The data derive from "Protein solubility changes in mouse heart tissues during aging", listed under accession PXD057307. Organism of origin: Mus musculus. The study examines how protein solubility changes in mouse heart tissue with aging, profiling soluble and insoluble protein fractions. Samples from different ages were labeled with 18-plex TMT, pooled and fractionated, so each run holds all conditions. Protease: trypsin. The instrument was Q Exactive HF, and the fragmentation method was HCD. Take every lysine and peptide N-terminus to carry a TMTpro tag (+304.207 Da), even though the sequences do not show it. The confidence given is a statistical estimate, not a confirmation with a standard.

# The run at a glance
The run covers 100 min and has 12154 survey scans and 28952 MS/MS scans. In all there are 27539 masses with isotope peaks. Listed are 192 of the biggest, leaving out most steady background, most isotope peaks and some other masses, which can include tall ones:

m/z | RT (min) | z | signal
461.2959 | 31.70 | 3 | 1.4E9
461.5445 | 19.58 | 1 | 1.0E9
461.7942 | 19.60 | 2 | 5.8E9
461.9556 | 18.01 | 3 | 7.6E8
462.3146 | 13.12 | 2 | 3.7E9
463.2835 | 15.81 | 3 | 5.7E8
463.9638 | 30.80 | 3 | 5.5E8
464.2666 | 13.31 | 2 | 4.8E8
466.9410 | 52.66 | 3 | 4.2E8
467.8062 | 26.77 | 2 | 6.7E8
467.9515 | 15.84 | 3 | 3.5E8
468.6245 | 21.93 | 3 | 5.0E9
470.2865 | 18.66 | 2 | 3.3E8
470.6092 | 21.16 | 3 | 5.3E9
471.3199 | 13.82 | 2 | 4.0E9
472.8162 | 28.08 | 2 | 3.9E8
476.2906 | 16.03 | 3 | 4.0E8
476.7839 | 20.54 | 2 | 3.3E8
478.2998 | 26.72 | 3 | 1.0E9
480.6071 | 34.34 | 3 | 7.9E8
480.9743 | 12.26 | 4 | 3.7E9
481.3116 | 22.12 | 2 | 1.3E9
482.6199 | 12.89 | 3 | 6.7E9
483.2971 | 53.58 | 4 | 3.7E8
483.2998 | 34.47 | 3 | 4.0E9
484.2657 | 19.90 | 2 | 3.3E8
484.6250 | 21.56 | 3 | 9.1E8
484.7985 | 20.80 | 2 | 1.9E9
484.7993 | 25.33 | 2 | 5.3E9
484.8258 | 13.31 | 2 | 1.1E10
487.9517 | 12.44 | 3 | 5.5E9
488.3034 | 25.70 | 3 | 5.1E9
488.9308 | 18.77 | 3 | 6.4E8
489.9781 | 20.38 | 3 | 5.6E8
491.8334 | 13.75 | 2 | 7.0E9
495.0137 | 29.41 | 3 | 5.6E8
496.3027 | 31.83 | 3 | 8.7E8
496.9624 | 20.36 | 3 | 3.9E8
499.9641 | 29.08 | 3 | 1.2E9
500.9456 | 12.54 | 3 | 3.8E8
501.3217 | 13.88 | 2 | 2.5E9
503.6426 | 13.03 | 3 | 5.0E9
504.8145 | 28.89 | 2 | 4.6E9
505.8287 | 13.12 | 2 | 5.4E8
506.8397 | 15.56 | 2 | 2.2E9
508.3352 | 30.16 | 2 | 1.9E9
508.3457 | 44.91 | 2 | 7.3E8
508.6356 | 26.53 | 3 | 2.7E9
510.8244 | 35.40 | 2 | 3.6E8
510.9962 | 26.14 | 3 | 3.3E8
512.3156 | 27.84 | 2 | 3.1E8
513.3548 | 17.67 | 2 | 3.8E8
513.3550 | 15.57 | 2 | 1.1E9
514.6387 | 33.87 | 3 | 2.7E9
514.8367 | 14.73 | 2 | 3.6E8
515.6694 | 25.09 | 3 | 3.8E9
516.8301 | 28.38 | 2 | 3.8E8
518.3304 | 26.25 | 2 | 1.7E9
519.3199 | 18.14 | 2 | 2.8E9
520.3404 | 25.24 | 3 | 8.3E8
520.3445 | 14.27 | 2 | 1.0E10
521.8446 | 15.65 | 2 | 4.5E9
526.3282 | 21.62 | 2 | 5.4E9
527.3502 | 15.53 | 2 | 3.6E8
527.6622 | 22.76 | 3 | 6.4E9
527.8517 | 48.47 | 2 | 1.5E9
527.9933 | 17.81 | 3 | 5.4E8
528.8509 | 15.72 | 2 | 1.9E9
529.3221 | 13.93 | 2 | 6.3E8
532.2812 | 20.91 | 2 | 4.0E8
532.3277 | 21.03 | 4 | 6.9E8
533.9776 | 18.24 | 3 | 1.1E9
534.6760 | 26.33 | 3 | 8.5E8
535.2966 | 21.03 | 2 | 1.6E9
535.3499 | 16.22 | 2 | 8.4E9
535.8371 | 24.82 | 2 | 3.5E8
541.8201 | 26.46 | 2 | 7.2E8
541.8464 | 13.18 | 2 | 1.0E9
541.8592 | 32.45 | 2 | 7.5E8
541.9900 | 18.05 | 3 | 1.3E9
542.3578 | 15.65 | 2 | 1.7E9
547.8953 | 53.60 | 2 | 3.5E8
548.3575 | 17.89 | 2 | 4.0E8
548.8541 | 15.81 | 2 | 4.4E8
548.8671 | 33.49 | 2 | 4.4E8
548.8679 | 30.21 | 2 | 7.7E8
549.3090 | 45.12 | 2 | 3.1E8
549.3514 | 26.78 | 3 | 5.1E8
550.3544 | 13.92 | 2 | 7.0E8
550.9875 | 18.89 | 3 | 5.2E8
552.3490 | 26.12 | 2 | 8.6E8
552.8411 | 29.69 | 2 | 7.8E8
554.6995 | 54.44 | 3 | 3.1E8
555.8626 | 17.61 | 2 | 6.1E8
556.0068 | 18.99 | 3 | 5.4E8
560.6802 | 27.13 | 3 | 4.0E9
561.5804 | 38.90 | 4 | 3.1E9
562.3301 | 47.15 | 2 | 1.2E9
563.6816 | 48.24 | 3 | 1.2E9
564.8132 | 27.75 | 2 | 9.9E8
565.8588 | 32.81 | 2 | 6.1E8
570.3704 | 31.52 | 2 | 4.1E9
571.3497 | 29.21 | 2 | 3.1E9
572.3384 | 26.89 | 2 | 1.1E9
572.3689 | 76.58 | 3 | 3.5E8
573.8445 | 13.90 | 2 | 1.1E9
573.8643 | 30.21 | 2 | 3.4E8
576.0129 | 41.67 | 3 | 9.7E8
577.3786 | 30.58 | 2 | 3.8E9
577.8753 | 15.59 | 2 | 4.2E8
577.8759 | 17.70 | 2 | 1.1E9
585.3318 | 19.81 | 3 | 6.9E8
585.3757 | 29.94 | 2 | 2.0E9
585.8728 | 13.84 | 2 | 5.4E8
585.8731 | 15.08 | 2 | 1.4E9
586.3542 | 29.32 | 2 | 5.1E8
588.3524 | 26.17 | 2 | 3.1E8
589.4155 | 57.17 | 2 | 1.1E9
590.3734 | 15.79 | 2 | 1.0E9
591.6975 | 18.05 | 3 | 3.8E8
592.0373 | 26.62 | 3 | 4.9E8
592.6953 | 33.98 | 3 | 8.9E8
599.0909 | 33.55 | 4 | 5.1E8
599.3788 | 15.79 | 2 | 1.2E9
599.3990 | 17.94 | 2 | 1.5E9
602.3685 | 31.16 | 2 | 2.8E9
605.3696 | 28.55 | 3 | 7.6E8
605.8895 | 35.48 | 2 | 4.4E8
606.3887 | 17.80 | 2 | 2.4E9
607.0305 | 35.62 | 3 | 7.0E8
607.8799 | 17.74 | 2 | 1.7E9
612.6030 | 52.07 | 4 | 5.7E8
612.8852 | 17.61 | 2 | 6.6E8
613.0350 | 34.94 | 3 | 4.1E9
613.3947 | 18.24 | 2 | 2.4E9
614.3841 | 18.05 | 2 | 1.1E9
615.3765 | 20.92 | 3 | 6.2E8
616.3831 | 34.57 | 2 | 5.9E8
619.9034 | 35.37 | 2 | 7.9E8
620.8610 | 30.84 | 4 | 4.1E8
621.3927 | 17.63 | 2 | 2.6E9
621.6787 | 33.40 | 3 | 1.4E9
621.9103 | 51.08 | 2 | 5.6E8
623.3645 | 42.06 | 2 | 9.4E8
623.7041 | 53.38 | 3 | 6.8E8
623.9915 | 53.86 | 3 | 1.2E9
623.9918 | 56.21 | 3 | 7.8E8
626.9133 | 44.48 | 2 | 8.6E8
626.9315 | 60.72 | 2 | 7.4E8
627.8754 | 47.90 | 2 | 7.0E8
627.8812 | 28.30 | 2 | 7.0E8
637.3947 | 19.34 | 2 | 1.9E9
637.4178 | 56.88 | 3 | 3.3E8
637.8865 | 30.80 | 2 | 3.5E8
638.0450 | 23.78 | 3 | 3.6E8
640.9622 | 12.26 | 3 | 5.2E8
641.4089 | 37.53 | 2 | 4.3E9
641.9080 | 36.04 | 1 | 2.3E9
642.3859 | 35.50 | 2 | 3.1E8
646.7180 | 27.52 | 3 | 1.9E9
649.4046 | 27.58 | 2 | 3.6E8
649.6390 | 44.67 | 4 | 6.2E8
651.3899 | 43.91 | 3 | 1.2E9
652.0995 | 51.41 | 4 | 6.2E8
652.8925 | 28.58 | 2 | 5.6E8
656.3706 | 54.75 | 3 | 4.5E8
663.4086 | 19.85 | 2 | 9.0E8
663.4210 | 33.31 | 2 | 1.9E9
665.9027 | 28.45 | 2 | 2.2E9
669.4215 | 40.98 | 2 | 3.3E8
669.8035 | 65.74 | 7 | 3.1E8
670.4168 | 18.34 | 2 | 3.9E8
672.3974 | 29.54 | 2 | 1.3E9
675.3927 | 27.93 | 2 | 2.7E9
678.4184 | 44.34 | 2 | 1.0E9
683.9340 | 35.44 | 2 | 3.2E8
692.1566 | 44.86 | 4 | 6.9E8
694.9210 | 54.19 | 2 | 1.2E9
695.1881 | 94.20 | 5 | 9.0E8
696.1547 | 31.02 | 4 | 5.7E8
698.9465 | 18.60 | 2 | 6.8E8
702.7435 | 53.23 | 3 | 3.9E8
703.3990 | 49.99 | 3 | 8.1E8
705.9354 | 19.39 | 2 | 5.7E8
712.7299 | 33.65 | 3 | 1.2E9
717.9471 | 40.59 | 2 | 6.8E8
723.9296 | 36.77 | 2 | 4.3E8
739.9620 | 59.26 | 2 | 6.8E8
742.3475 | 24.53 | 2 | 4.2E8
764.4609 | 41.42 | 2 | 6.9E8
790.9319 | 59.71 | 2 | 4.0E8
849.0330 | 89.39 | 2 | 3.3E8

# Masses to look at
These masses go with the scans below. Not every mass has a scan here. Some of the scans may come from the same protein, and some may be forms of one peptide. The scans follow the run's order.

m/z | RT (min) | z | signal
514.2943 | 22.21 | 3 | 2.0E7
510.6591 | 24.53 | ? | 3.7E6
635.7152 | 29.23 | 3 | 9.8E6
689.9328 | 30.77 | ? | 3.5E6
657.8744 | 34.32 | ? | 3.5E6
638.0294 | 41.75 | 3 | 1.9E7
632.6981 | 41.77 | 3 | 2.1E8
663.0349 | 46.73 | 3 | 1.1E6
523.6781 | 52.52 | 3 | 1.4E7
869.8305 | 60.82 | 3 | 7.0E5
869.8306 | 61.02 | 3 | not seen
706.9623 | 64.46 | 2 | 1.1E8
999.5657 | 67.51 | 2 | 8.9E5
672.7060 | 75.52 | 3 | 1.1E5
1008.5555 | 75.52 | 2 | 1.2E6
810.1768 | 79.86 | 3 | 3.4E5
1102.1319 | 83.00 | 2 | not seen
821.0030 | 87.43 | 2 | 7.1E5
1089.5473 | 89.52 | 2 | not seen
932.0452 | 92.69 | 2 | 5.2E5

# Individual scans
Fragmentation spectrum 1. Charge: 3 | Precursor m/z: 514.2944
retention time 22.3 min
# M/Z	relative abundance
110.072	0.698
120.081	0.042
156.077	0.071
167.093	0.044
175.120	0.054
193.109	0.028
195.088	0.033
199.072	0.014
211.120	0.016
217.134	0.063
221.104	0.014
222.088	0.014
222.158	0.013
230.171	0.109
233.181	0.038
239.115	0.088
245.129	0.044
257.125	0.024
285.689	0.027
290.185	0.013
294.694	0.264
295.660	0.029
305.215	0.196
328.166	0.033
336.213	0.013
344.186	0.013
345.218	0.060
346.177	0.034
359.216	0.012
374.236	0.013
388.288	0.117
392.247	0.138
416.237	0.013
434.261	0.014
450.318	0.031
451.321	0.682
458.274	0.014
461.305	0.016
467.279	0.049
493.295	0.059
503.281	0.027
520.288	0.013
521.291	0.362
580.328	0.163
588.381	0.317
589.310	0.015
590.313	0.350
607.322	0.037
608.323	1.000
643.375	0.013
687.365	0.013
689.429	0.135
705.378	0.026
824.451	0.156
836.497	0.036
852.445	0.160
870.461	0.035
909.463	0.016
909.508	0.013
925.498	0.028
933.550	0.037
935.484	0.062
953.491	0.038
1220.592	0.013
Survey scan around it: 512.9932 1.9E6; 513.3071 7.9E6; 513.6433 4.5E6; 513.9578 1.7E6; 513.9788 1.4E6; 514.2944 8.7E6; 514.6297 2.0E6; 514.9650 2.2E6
Candidate: SESPFTHK
Posterior probability: 99%
Source protein: Nexilin (Nexn, Q7TPW1)
Marked peaks: 608.32 (b3) | 110.07 (immonium H) | 451.32 (y1) | 521.29 (b2) | 590.31 (b3-H2O) | 588.38 (y2) | 294.69 (y2(2+)) | 305.22 (whole tag) | 580.33 (a3) | 852.45 (b5) | 824.45 (a5) | 392.25 (b1) | 689.43 (y3) | 239.12 (internal-TH) | 217.13 (internal-PF-CO) | 935.48 (b6-H2O) | 345.22 (y3(2+)) | 493.30 (a2) | 467.28 (y5(2+)) | 245.13 (internal-PF) | 120.08 (immonium F) | 953.49 (b6) | 933.55 (y5) | 836.50 (y4) | 346.18 (internal-PFT) | 328.17 (internal-PFT-H2O) | 925.50 (a6) | 503.28 (b2-H2O) | 705.38 (b4) | 211.12 (internal-TH-CO) | 221.10 (internal-TH-H2O) | 458.27 (y5-H2O(2+)) | 687.37 (b4-H2O) | 336.21 (y3-H2O(2+))

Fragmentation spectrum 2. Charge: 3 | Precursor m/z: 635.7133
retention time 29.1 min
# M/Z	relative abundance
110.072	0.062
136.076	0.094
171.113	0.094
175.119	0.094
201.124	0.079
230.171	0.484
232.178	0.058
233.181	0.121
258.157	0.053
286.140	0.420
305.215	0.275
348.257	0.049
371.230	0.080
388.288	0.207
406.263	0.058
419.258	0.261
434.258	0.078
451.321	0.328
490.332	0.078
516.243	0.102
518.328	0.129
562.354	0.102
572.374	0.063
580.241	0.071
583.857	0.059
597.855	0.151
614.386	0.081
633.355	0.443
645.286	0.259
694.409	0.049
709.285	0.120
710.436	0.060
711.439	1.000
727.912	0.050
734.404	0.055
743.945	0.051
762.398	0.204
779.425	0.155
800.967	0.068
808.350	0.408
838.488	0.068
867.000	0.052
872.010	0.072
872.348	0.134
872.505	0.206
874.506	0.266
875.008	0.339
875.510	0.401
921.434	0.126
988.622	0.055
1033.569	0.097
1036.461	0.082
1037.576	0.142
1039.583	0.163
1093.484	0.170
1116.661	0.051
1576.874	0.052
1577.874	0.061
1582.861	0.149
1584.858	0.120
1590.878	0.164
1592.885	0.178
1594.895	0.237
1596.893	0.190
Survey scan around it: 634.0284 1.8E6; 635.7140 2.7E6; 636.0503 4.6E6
Candidate: NVDEKPYK
Posterior probability: 99%
Source protein: Zinc finger protein 22 (Znf22, Q9ERU3)
Marked peaks: 711.44 (y3) | 633.36 (b3) | 451.32 (y1) | 305.22 (whole tag) | 419.26 (b1) | 762.40 (b4) | 597.86 (b5(2+)) | 518.33 (b2) | 136.08 (immonium Y) | 614.39 (y2) | 490.33 (a2) | 572.37 (y4(2+)) | 734.40 (a4) | 743.95 (y7(2+)) | 727.91 (b7(2+)) | 694.41 (y6(2+))

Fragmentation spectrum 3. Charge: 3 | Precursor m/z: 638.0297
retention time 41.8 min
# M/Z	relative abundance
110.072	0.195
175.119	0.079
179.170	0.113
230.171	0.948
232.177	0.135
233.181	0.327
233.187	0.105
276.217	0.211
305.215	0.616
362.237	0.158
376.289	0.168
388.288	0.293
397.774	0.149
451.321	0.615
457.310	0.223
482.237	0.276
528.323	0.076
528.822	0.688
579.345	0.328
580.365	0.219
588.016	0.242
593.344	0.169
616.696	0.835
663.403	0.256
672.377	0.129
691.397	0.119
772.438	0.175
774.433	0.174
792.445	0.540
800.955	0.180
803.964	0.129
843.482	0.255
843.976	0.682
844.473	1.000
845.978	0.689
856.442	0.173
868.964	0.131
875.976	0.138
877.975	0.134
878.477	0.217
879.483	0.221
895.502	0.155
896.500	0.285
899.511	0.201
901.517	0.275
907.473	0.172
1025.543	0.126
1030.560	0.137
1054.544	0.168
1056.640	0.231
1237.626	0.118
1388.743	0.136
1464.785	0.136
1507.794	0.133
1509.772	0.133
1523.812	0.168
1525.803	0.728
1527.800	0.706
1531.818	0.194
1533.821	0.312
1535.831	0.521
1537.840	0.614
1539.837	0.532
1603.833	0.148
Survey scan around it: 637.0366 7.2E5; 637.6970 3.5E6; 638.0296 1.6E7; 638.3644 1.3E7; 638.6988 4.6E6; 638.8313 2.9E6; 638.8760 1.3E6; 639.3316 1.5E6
Candidate: GKFDEM[Oxidation]EK
Posterior probability: 90%
Source protein: Nexilin (Nexn, Q7TPW1)
Marked peaks: 616.70 (parent-CH4SO(3+)) | 528.82 (b4(2+)) | 305.22 (whole tag) | 451.32 (y1) | 792.45 (y4-CH4SO) | 1533.82 (y7-NH3) | 663.40 (y3-CH4SO) | 1056.64 (b4) | 580.37 (y2) | 856.44 (y4) | 907.47 (y5-CH4SO) | 593.34 (b5(2+)) | 1054.54 (y6-CH4SO) | 362.24 (b1) | 397.77 (b2(2+))

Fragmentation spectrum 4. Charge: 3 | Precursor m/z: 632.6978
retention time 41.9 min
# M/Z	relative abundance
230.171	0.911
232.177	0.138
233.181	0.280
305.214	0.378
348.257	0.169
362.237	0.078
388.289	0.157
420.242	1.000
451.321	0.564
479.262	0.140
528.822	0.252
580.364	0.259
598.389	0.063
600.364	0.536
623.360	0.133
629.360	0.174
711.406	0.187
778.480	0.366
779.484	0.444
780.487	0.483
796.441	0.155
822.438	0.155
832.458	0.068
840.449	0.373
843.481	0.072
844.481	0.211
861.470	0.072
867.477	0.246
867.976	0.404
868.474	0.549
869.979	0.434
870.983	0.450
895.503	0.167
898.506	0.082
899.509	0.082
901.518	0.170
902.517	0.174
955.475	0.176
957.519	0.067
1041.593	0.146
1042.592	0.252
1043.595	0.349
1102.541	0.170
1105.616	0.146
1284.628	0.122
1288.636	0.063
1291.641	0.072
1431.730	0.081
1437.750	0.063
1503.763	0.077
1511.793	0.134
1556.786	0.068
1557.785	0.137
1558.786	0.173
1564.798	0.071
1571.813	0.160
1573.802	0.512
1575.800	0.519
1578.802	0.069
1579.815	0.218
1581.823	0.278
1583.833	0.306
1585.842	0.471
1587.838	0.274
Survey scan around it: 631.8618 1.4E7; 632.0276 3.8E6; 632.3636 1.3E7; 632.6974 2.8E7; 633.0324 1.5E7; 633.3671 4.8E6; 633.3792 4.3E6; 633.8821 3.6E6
Compared with scan 3, this peptide measures about 16.00 Da lighter. Shared peaks include that scan's b1, b4(2+), y1 and y2. Moved by the same mass: that scan's y4 to 840.45.
Candidate: GKFDEMEK
Posterior probability: 90%
Source protein: Nexilin (Nexn, Q7TPW1)
Marked peaks: 451.32 (y1) | 305.21 (whole tag) | 840.45 (y4) | 580.36 (y2) | 528.82 (b4(2+)) | 711.41 (y3) | 955.48 (y5) | 1102.54 (y6) | 822.44 (y4-H2O) | 362.24 (b1)

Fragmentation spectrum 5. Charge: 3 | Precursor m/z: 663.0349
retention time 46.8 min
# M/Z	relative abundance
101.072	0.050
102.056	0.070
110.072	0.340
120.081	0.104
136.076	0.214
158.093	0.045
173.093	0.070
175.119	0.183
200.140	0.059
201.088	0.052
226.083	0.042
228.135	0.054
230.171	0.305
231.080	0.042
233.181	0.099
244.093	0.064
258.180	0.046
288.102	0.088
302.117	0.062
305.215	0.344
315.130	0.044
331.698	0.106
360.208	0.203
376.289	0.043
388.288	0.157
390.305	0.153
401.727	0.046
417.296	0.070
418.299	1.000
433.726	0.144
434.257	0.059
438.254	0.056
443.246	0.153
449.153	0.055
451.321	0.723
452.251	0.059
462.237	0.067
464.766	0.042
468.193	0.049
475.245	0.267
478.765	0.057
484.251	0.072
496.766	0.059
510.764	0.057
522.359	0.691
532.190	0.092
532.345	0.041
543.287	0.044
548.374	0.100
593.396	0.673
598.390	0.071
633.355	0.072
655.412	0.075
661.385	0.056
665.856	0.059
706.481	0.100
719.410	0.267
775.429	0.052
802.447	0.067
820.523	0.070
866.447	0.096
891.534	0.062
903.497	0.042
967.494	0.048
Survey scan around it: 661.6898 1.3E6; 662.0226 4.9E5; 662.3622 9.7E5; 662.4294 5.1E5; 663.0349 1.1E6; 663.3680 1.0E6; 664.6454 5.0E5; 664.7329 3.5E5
Candidate: LPM[Oxidation]GM[Oxidation]TAENLAAK
Posterior probability: 99%
Source protein: 3-ketoacyl-CoA thiolase, mitochondrial (Acaa2, Q8BWT1)
Marked peaks: 418.30 (b1) | 451.32 (y1) | 522.36 (y2) | 593.40 (y3) | 305.22 (whole tag) | 719.41 (b4) | 390.31 (a1) | 706.48 (y4) | 866.45 (b5) | 655.41 (b4-CH4SO) | 598.39 (b3-CH4SO) | 102.06 (immonium E) | 820.52 (y5) | 173.09 (internal-TA) | 802.45 (b5-CH4SO) | 244.09 (internal-EN) | 302.12 (internal-PM[Oxidation]G) | 200.14 (internal-NL-CO) | 449.15 (internal-PM[Oxidation]GM[Oxidation]) | 228.14 (internal-NL) | 201.09 (internal-AE) | 967.49 (b6) | 315.13 (internal-AEN) | 226.08 (internal-EN-H2O) | 903.50 (b6-CH4SO)

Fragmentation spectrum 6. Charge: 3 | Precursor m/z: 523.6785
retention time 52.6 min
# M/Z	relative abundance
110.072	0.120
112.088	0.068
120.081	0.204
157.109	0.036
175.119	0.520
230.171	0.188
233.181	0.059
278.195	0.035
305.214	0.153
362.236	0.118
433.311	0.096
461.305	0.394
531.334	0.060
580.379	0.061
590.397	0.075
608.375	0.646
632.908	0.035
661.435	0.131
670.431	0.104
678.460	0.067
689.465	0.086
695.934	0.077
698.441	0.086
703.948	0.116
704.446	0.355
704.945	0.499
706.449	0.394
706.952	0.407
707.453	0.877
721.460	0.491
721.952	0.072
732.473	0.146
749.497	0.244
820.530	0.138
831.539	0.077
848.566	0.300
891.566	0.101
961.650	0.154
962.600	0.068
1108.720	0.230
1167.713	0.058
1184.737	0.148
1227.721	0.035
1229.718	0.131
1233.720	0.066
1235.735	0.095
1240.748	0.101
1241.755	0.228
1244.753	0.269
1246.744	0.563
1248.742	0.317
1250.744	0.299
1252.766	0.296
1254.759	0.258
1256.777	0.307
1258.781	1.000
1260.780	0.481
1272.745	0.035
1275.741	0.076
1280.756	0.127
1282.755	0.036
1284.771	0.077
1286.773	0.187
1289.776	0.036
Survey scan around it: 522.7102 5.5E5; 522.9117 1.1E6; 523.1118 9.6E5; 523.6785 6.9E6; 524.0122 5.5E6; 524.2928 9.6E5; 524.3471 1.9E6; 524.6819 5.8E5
Candidate: GVFIVAAKR
Posterior probability: 99%
Source protein: 3-ketoacyl-CoA thiolase, mitochondrial (Acaa2, Q8BWT1)
Marked peaks: 608.38 (b3) | 175.12 (y1) | 721.46 (b4) | 461.31 (b2) | 848.57 (y5) | 749.50 (y4) | 1108.72 (y7) | 120.08 (immonium F) | 961.65 (y6) | 305.21 (whole tag) | 732.47 (y4-NH3) | 820.53 (b5) | 661.44 (y3-NH3) | 362.24 (b1) | 891.57 (b6) | 433.31 (a2) | 831.54 (y5-NH3) | 590.40 (y2-NH3) | 962.60 (b7) | 112.09 (immonium R-NH3) | 678.46 (y3) | 580.38 (a3) | 157.11 (y1-H2O)

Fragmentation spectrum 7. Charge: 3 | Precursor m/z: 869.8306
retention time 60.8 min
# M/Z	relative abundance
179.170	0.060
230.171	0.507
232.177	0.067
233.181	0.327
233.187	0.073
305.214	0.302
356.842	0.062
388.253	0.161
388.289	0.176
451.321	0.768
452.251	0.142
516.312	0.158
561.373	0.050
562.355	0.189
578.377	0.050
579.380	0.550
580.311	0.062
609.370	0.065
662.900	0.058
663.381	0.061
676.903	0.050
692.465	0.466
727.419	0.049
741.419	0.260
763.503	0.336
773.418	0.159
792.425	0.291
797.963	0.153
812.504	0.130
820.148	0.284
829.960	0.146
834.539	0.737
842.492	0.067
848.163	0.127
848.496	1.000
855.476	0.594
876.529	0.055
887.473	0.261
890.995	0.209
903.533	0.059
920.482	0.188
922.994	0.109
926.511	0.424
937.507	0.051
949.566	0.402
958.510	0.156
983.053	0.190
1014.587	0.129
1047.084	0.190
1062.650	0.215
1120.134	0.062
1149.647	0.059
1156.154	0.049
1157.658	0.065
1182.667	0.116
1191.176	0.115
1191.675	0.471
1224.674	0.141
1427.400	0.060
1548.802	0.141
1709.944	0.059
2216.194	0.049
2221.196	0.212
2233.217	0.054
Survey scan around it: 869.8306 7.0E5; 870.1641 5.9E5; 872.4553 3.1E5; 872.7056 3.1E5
Candidate: M[Oxidation]QFEQKEIDAALQK
Posterior probability: 99%
Source protein: Nexilin (Nexn, Q7TPW1)
Marked peaks: 848.50 (parent-CH4SO(3+)) | 451.32 (y1) | 834.54 (y5) | 579.38 (y2) | 692.47 (y3) | 949.57 (y6) | 763.50 (y4) | 305.21 (whole tag) | 792.43 (b4-CH4SO) | 887.47 (b9(2+)) | 1062.65 (y7) | 562.36 (y2-NH3) | 920.48 (b5-CH4SO) | 773.42 (b7(2+)) | 516.31 (b2-CH4SO) | 958.51 (b11(2+)) | 829.96 (b8(2+)) | 452.25 (b1) | 812.50 (y9(2+)) | 1014.59 (y12(2+)) | 922.99 (b10(2+)) | 580.31 (b2) | 663.38 (b3-CH4SO) | 1709.94 (b9-CH4SO) | 876.53 (y10(2+)) | 561.37 (y2-H2O)

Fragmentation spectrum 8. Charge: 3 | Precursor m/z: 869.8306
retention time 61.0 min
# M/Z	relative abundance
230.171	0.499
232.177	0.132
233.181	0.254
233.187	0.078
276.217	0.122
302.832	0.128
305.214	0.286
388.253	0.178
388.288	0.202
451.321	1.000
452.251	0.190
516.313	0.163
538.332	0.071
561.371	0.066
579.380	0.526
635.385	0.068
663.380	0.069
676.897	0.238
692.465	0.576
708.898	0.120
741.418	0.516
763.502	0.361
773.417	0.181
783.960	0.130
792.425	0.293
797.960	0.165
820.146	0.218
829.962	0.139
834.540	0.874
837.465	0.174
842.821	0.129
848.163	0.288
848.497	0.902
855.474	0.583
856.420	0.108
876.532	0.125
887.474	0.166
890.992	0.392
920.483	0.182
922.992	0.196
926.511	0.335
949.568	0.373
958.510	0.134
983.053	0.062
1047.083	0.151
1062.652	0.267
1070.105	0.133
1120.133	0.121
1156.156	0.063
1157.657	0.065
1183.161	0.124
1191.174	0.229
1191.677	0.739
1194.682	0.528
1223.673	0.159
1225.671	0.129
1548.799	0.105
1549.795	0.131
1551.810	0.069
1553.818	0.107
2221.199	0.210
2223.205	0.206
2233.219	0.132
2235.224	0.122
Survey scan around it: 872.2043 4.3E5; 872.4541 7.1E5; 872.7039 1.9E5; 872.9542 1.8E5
Same precursor as scan 7 and at about the same time. Shared peaks include that scan's y1, y2, y3, y4, y5, y6, y7 and y10(2+).
Candidate: M[Oxidation]QFEQKEIDAALQK
Posterior probability: 99%
Source protein: Nexilin (Nexn, Q7TPW1)
Marked peaks: 451.32 (y1) | 848.50 (parent-CH4SO(3+)) | 834.54 (y5) | 692.47 (y3) | 579.38 (y2) | 949.57 (y6) | 763.50 (y4) | 792.43 (b4-CH4SO) | 305.21 (whole tag) | 1062.65 (y7) | 922.99 (b10(2+)) | 452.25 (b1) | 920.48 (b5-CH4SO) | 773.42 (b7(2+)) | 887.47 (b9(2+)) | 516.31 (b2-CH4SO) | 829.96 (b8(2+)) | 958.51 (b11(2+)) | 1070.11 (y13-NH3(2+)) | 876.53 (y10(2+)) | 708.90 (b6(2+)) | 856.42 (b4) | 663.38 (b3-CH4SO) | 561.37 (y2-H2O)

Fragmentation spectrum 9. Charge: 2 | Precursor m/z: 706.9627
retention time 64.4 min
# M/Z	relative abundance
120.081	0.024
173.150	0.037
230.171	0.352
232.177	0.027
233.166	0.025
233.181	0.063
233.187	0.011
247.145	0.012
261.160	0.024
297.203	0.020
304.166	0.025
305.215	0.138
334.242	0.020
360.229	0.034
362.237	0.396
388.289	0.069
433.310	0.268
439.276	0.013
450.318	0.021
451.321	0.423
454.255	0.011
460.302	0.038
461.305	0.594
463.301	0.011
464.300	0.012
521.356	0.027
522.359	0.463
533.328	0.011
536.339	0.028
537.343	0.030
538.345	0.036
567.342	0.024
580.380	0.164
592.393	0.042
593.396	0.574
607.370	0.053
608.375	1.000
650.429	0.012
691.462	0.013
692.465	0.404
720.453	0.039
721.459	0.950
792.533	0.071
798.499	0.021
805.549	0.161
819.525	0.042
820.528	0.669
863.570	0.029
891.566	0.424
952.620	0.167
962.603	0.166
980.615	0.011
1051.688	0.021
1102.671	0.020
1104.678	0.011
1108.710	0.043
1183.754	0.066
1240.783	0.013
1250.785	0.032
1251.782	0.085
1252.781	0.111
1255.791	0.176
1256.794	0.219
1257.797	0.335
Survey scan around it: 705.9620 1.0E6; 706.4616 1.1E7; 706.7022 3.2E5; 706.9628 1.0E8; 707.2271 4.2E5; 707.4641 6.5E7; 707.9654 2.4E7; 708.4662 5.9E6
Relative to scan 6, the neutral mass is about 156.10 Da lighter. Shared peaks include scan 6's b1, b2, b3, b4, b5, b6 and b7. Shifted by that mass: scan 6's y3 to 522.36 (y2 here), y4 to 593.40 (y3 here), y5 to 692.47 (y4 here), y6 to 805.55 (y5 here), y7 to 952.62 (y6 here).
Candidate: GVFIVAAK
Posterior probability: 99%
Source protein: 3-ketoacyl-CoA thiolase, mitochondrial (Acaa2, Q8BWT1)
Marked peaks: 608.38 (b3) | 721.46 (b4) | 820.53 (b5) | 461.31 (b2) | 593.40 (y3) | 522.36 (y2) | 891.57 (b6) | 451.32 (y1) | 692.47 (y4) | 362.24 (b1) | 433.31 (a2) | 952.62 (y6) | 962.60 (b7) | 580.38 (a3) | 805.55 (y5) | 305.22 (whole tag) | 792.53 (a5) | 360.23 (internal-VFI) | 863.57 (a6) | 233.17 (internal-FI-CO) | 120.08 (immonium F) | 261.16 (internal-FI) | 1051.69 (y7) | 334.24 (a1) | 247.15 (internal-VF)

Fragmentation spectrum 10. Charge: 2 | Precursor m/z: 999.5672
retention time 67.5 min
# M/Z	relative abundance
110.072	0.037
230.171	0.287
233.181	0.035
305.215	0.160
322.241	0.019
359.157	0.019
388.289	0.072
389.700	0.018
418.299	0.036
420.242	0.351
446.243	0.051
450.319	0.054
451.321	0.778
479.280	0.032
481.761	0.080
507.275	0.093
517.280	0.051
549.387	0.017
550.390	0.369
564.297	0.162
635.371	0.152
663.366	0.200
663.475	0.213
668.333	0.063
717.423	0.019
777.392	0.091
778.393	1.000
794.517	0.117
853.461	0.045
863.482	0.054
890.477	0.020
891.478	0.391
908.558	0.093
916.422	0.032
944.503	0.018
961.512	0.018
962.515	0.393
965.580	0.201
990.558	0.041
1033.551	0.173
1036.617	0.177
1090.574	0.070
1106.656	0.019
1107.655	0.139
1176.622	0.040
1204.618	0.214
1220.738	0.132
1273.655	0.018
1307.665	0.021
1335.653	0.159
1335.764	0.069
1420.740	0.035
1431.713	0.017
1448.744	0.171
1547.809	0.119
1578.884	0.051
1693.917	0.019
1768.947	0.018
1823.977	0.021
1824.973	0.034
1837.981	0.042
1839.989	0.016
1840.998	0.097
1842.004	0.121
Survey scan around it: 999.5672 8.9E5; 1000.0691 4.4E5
Candidate: DSGVDIAAGNMLVK
Posterior probability: 99%
Source protein: Trifunctional purine biosynthetic protein adenosine-3 (Gart, Q64737)
Marked peaks: 778.39 (b5) | 451.32 (y1) | 962.52 (b7) | 891.48 (b6) | 550.39 (y2) | 420.24 (b1) | 1204.62 (b10) | 663.48 (y3) | 965.58 (y6) | 663.37 (b4) | 1036.62 (y7) | 1033.55 (b8) | 1448.74 (b12) | 564.30 (b3) | 305.22 (whole tag) | 1335.65 (b11) | 635.37 (a4) | 1107.66 (y8) | 1220.74 (y9) | 1547.81 (b13) | 794.52 (y4) | 507.28 (b2) | 908.56 (y5) | 1090.57 (b9) | 1335.76 (y10) | 863.48 (a6) | 1578.88 (y13) | 990.56 (parent-H2O(2+)) | 1176.62 (a10) | 1420.74 (a12) | 479.28 (a2) | 1307.67 (a11) | 359.16 (internal-SGVD) | 944.50 (b7-H2O) | 1431.71 (b12-NH3)

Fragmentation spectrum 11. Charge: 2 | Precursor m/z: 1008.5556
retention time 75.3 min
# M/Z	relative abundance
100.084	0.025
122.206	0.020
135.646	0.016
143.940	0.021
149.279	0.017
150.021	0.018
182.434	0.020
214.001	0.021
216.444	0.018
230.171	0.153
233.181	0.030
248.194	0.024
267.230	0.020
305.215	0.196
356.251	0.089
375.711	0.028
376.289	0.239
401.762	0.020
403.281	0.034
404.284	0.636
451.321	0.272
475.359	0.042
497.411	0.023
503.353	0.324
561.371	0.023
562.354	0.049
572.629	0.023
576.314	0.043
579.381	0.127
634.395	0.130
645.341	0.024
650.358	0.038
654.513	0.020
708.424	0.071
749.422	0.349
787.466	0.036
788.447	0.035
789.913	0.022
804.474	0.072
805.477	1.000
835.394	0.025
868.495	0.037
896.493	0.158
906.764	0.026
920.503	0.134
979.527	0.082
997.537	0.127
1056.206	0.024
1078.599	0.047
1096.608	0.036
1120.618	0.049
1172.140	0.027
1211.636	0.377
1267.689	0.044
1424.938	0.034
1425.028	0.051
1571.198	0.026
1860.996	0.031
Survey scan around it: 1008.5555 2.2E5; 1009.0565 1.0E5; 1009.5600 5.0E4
Candidate: VVMDFTVDPEQK
Posterior probability: 99%
Source protein: Small ribosomal subunit protein mS39 (Ptcd3, Q14C51)
Marked peaks: 805.48 (y4) | 404.28 (b1) | 1211.64 (b8) | 749.42 (b4) | 503.35 (b2) | 451.32 (y1) | 376.29 (a1) | 305.22 (whole tag) | 896.49 (b5) | 920.50 (y5) | 634.40 (b3) | 997.54 (b6) | 579.38 (y2) | 979.53 (b6-H2O) | 708.42 (y3) | 1120.62 (y7) | 562.35 (y2-NH3) | 1078.60 (b7-H2O) | 1267.69 (y8) | 475.36 (a2) | 868.50 (a5) | 1096.61 (b7) | 787.47 (y4-H2O) | 788.45 (y4-NH3) | 561.37 (y2-H2O)

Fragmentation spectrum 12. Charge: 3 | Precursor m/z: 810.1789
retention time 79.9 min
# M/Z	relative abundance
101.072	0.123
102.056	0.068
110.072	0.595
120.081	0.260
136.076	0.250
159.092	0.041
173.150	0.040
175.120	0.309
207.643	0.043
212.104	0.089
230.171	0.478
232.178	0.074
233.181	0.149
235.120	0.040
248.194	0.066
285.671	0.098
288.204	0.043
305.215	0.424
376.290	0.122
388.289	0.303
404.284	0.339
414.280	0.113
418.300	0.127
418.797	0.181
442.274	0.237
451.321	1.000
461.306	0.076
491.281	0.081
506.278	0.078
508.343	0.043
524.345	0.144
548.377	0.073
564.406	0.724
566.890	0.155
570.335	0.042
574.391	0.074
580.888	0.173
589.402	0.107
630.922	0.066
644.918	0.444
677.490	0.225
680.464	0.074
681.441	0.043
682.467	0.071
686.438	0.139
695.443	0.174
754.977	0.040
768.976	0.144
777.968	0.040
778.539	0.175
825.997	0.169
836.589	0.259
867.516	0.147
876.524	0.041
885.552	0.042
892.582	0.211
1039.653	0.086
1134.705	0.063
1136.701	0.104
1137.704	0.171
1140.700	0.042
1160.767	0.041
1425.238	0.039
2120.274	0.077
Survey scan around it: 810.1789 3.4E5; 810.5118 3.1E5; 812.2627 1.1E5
Candidate: VKPNLQTFNTILK
Posterior probability: 99%
Source protein: Small ribosomal subunit protein mS39 (Ptcd3, Q14C51)
Marked peaks: 451.32 (y1) | 564.41 (y2) | 644.92 (b6(2+)) | 305.22 (whole tag) | 404.28 (b1) | 120.08 (immonium F) | 836.59 (b2) | 677.49 (y3) | 892.58 (y5) | 418.80 (b2(2+)) | 778.54 (y4) | 695.44 (b7(2+)) | 580.89 (b5(2+)) | 826.00 (b9(2+)) | 867.52 (b10-H2O(2+)) | 768.98 (b8(2+)) | 524.35 (b4(2+)) | 686.44 (b7-H2O(2+)) | 101.07 (immonium Q) | 376.29 (a1) | 212.10 (internal-PN) | 1039.65 (y6) | 1140.70 (y7) | 1160.77 (b5) | 876.52 (b10(2+))

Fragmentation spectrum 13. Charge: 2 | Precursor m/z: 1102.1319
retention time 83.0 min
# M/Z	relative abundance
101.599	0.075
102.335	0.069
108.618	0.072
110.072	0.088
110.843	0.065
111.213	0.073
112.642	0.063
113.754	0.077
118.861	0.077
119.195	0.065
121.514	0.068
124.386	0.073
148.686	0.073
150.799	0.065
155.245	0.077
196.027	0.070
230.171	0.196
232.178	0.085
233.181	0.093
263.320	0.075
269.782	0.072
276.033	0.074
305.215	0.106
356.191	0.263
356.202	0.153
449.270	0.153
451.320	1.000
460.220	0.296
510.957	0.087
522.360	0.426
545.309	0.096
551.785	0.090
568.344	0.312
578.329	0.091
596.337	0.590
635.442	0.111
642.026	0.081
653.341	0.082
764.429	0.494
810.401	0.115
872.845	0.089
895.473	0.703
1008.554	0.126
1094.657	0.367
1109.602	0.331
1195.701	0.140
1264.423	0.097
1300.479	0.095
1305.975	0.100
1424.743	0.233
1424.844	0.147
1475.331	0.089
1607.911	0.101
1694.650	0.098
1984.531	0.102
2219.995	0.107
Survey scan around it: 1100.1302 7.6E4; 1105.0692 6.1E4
Candidate: GSFPAMITPAYQIAK
Posterior probability: 99%
Source protein: Nebulin-related-anchoring protein (Nrap, Q80XB4)
Marked peaks: 451.32 (y1) | 895.47 (b6) | 596.34 (b3) | 764.43 (b5) | 522.36 (y2) | 1094.66 (y7) | 1109.60 (b8) | 568.34 (a3) | 460.22 (internal-PAYQ) | 449.27 (b2) | 1195.70 (y8) | 1008.55 (b7) | 635.44 (y3) | 305.22 (whole tag) | 1607.91 (y12) | 578.33 (b3-H2O)

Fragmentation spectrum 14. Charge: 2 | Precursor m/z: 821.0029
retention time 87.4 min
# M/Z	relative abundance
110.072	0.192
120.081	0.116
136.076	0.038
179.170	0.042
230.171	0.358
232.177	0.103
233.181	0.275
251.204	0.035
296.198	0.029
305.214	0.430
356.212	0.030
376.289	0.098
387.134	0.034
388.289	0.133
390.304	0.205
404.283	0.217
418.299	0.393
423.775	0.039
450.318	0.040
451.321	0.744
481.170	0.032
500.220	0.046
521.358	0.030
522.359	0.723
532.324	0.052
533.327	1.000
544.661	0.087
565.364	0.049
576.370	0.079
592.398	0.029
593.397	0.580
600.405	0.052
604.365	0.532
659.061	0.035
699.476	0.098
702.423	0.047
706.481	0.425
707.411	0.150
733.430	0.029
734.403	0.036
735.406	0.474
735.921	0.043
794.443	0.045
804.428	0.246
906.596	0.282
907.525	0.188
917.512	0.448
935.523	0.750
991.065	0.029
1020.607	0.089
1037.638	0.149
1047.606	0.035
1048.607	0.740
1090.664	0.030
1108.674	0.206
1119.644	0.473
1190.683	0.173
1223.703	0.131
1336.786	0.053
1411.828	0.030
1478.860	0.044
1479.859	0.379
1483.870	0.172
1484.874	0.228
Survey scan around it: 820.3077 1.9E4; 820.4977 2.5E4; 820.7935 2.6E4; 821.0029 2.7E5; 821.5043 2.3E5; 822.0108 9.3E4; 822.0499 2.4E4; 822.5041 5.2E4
Candidate: LDAMSLLAAK
Posterior probability: 99%
Source protein: Nebulin-related-anchoring protein (Nrap, Q80XB4)
Marked peaks: 533.33 (b2) | 935.52 (b6) | 451.32 (y1) | 1048.61 (b7) | 522.36 (y2) | 593.40 (y3) | 604.37 (b3) | 735.41 (b4) | 1119.64 (b8) | 917.51 (b6-H2O) | 305.21 (whole tag) | 706.48 (y4) | 418.30 (b1) | 906.60 (y6) | 804.43 (b5-H2O) | 1108.67 (y8) | 390.30 (a1) | 907.53 (a6) | 1190.68 (b9) | 707.41 (a4) | 1037.64 (y7) | 1223.70 (y9) | 1020.61 (y7-NH3) | 576.37 (a3) | 1090.66 (y8-H2O)

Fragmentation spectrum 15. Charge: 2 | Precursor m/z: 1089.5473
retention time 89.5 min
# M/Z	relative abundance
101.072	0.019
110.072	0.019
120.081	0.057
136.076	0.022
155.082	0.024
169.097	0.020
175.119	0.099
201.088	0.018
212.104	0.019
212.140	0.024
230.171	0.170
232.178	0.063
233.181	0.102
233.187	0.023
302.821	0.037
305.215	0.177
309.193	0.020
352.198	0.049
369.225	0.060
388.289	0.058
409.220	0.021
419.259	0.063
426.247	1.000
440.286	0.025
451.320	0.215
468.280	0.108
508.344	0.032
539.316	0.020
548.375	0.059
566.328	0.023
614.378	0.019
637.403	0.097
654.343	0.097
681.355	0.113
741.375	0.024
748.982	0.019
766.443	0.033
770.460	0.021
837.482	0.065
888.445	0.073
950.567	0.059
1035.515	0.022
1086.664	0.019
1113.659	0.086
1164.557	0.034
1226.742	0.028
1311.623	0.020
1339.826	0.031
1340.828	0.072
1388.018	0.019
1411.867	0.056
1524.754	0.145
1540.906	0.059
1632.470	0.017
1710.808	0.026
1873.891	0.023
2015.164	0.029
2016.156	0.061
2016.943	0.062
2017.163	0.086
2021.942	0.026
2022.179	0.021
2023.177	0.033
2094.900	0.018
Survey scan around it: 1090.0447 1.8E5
Candidate: YADSFFEFQVVDGPPR
Posterior probability: 99%
Source protein: Isoform 3 of Titin (Ttn, A2ASS6-3) (or a close relative)
Marked peaks: 426.25 (y4) | 305.22 (whole tag) | 1524.75 (y13) | 468.28 (b1) | 175.12 (y1) | 654.34 (b3) | 888.45 (b5) | 369.23 (y3) | 120.08 (immonium F) | 352.20 (y3-NH3) | 1164.56 (b7) | 1710.81 (y15) | 440.29 (a1) | 741.38 (b4) | 155.08 (internal-GP) | 1035.52 (b6) | 136.08 (immonium Y) | 409.22 (y4-NH3) | 539.32 (b2) | 1311.62 (b8) | 101.07 (immonium Q)

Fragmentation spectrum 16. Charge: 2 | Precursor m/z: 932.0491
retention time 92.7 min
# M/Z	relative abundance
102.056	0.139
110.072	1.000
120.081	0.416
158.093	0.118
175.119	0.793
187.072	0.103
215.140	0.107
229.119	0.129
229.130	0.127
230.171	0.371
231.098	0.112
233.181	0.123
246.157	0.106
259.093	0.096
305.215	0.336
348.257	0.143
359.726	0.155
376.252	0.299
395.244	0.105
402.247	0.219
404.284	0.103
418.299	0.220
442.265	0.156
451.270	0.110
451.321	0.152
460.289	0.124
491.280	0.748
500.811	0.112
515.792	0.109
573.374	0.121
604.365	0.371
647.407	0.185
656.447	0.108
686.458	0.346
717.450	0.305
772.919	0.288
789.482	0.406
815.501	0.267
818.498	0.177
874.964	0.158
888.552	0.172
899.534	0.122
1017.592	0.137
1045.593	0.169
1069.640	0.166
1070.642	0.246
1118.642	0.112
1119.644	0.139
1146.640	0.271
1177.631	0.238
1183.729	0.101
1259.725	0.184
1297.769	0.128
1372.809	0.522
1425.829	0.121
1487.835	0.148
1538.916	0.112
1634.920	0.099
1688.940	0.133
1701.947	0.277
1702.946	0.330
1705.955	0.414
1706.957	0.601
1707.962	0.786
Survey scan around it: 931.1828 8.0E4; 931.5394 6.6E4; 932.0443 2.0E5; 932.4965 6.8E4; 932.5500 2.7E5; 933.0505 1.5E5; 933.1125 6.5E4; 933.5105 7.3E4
Candidate: ADLLTTEEILTLAR
Posterior probability: 99%
Source protein: Molybdenum cofactor biosynthesis protein 1 (Mocs1, Q5RKZ7)
Marked peaks: 175.12 (y1) | 491.28 (b2) | 1372.81 (y12) | 604.37 (b3) | 686.46 (y6) | 305.22 (whole tag) | 717.45 (b4) | 376.25 (b1) | 1146.64 (y10) | 815.50 (y7) | 1177.63 (b8) | 1259.73 (y11) | 818.50 (b5) | 1045.59 (y9) | 1487.84 (y13) | 348.26 (a1) | 102.06 (immonium E) | 229.13 (y2-NH3) | 460.29 (y4) | 573.37 (y5) | 158.09 (y1-NH3) | 246.16 (y2)

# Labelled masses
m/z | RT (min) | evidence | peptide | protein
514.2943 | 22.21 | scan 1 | SESPFTHK | Nexn
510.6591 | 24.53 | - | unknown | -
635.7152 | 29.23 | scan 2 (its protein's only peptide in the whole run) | NVDEKPYK | Znf22 (rests on one peptide)
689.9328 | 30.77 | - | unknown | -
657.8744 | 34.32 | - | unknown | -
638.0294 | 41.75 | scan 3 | GKFDEM[Oxidation]EK | Nexn
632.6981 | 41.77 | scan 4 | GKFDEMEK | Nexn
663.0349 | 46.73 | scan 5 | LPM[Oxidation]GM[Oxidation]TAENLAAK | Acaa2
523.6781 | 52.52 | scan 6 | GVFIVAAKR | Acaa2
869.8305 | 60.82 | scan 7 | M[Oxidation]QFEQKEIDAALQK | Nexn
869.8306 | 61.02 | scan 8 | M[Oxidation]QFEQKEIDAALQK | Nexn
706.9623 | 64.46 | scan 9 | GVFIVAAK | Acaa2
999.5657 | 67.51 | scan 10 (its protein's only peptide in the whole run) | DSGVDIAAGNMLVK | Gart (rests on one peptide)
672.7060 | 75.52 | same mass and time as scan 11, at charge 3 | VVMDFTVDPEQK | Ptcd3
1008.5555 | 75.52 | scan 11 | VVMDFTVDPEQK | Ptcd3
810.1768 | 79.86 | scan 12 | VKPNLQTFNTILK | Ptcd3
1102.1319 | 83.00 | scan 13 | GSFPAMITPAYQIAK | Nrap
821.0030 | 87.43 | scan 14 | LDAMSLLAAK | Nrap
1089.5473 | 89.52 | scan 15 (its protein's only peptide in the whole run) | YADSFFEFQVVDGPPR | Ttn (or a close relative) (rests on one peptide)
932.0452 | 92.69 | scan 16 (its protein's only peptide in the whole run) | ADLLTTEEILTLAR | Mocs1 (rests on one peptide)

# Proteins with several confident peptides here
- Scans 1, 3, 4, 7 and 8: 3 peptides of Nexilin (Nexn, Q7TPW1). These scans cover residues 40-47, 434-441 and 471-484 of its 607 residues.
- Scans 5, 6 and 9: 3 peptides of 3-ketoacyl-CoA thiolase, mitochondrial (Acaa2, Q8BWT1). These scans cover residues 6-14 and 159-171 of its 397 residues.
- Scans 11 and 12: 2 peptides of Small ribosomal subunit protein mS39 (Ptcd3, Q14C51). These scans cover residues 327-339 and 649-660 of its 685 residues.
- Scans 13 and 14: 2 peptides of Nebulin-related-anchoring protein (Nrap, Q80XB4). These scans cover residues 237-251 and 560-569 of its 1728 residues.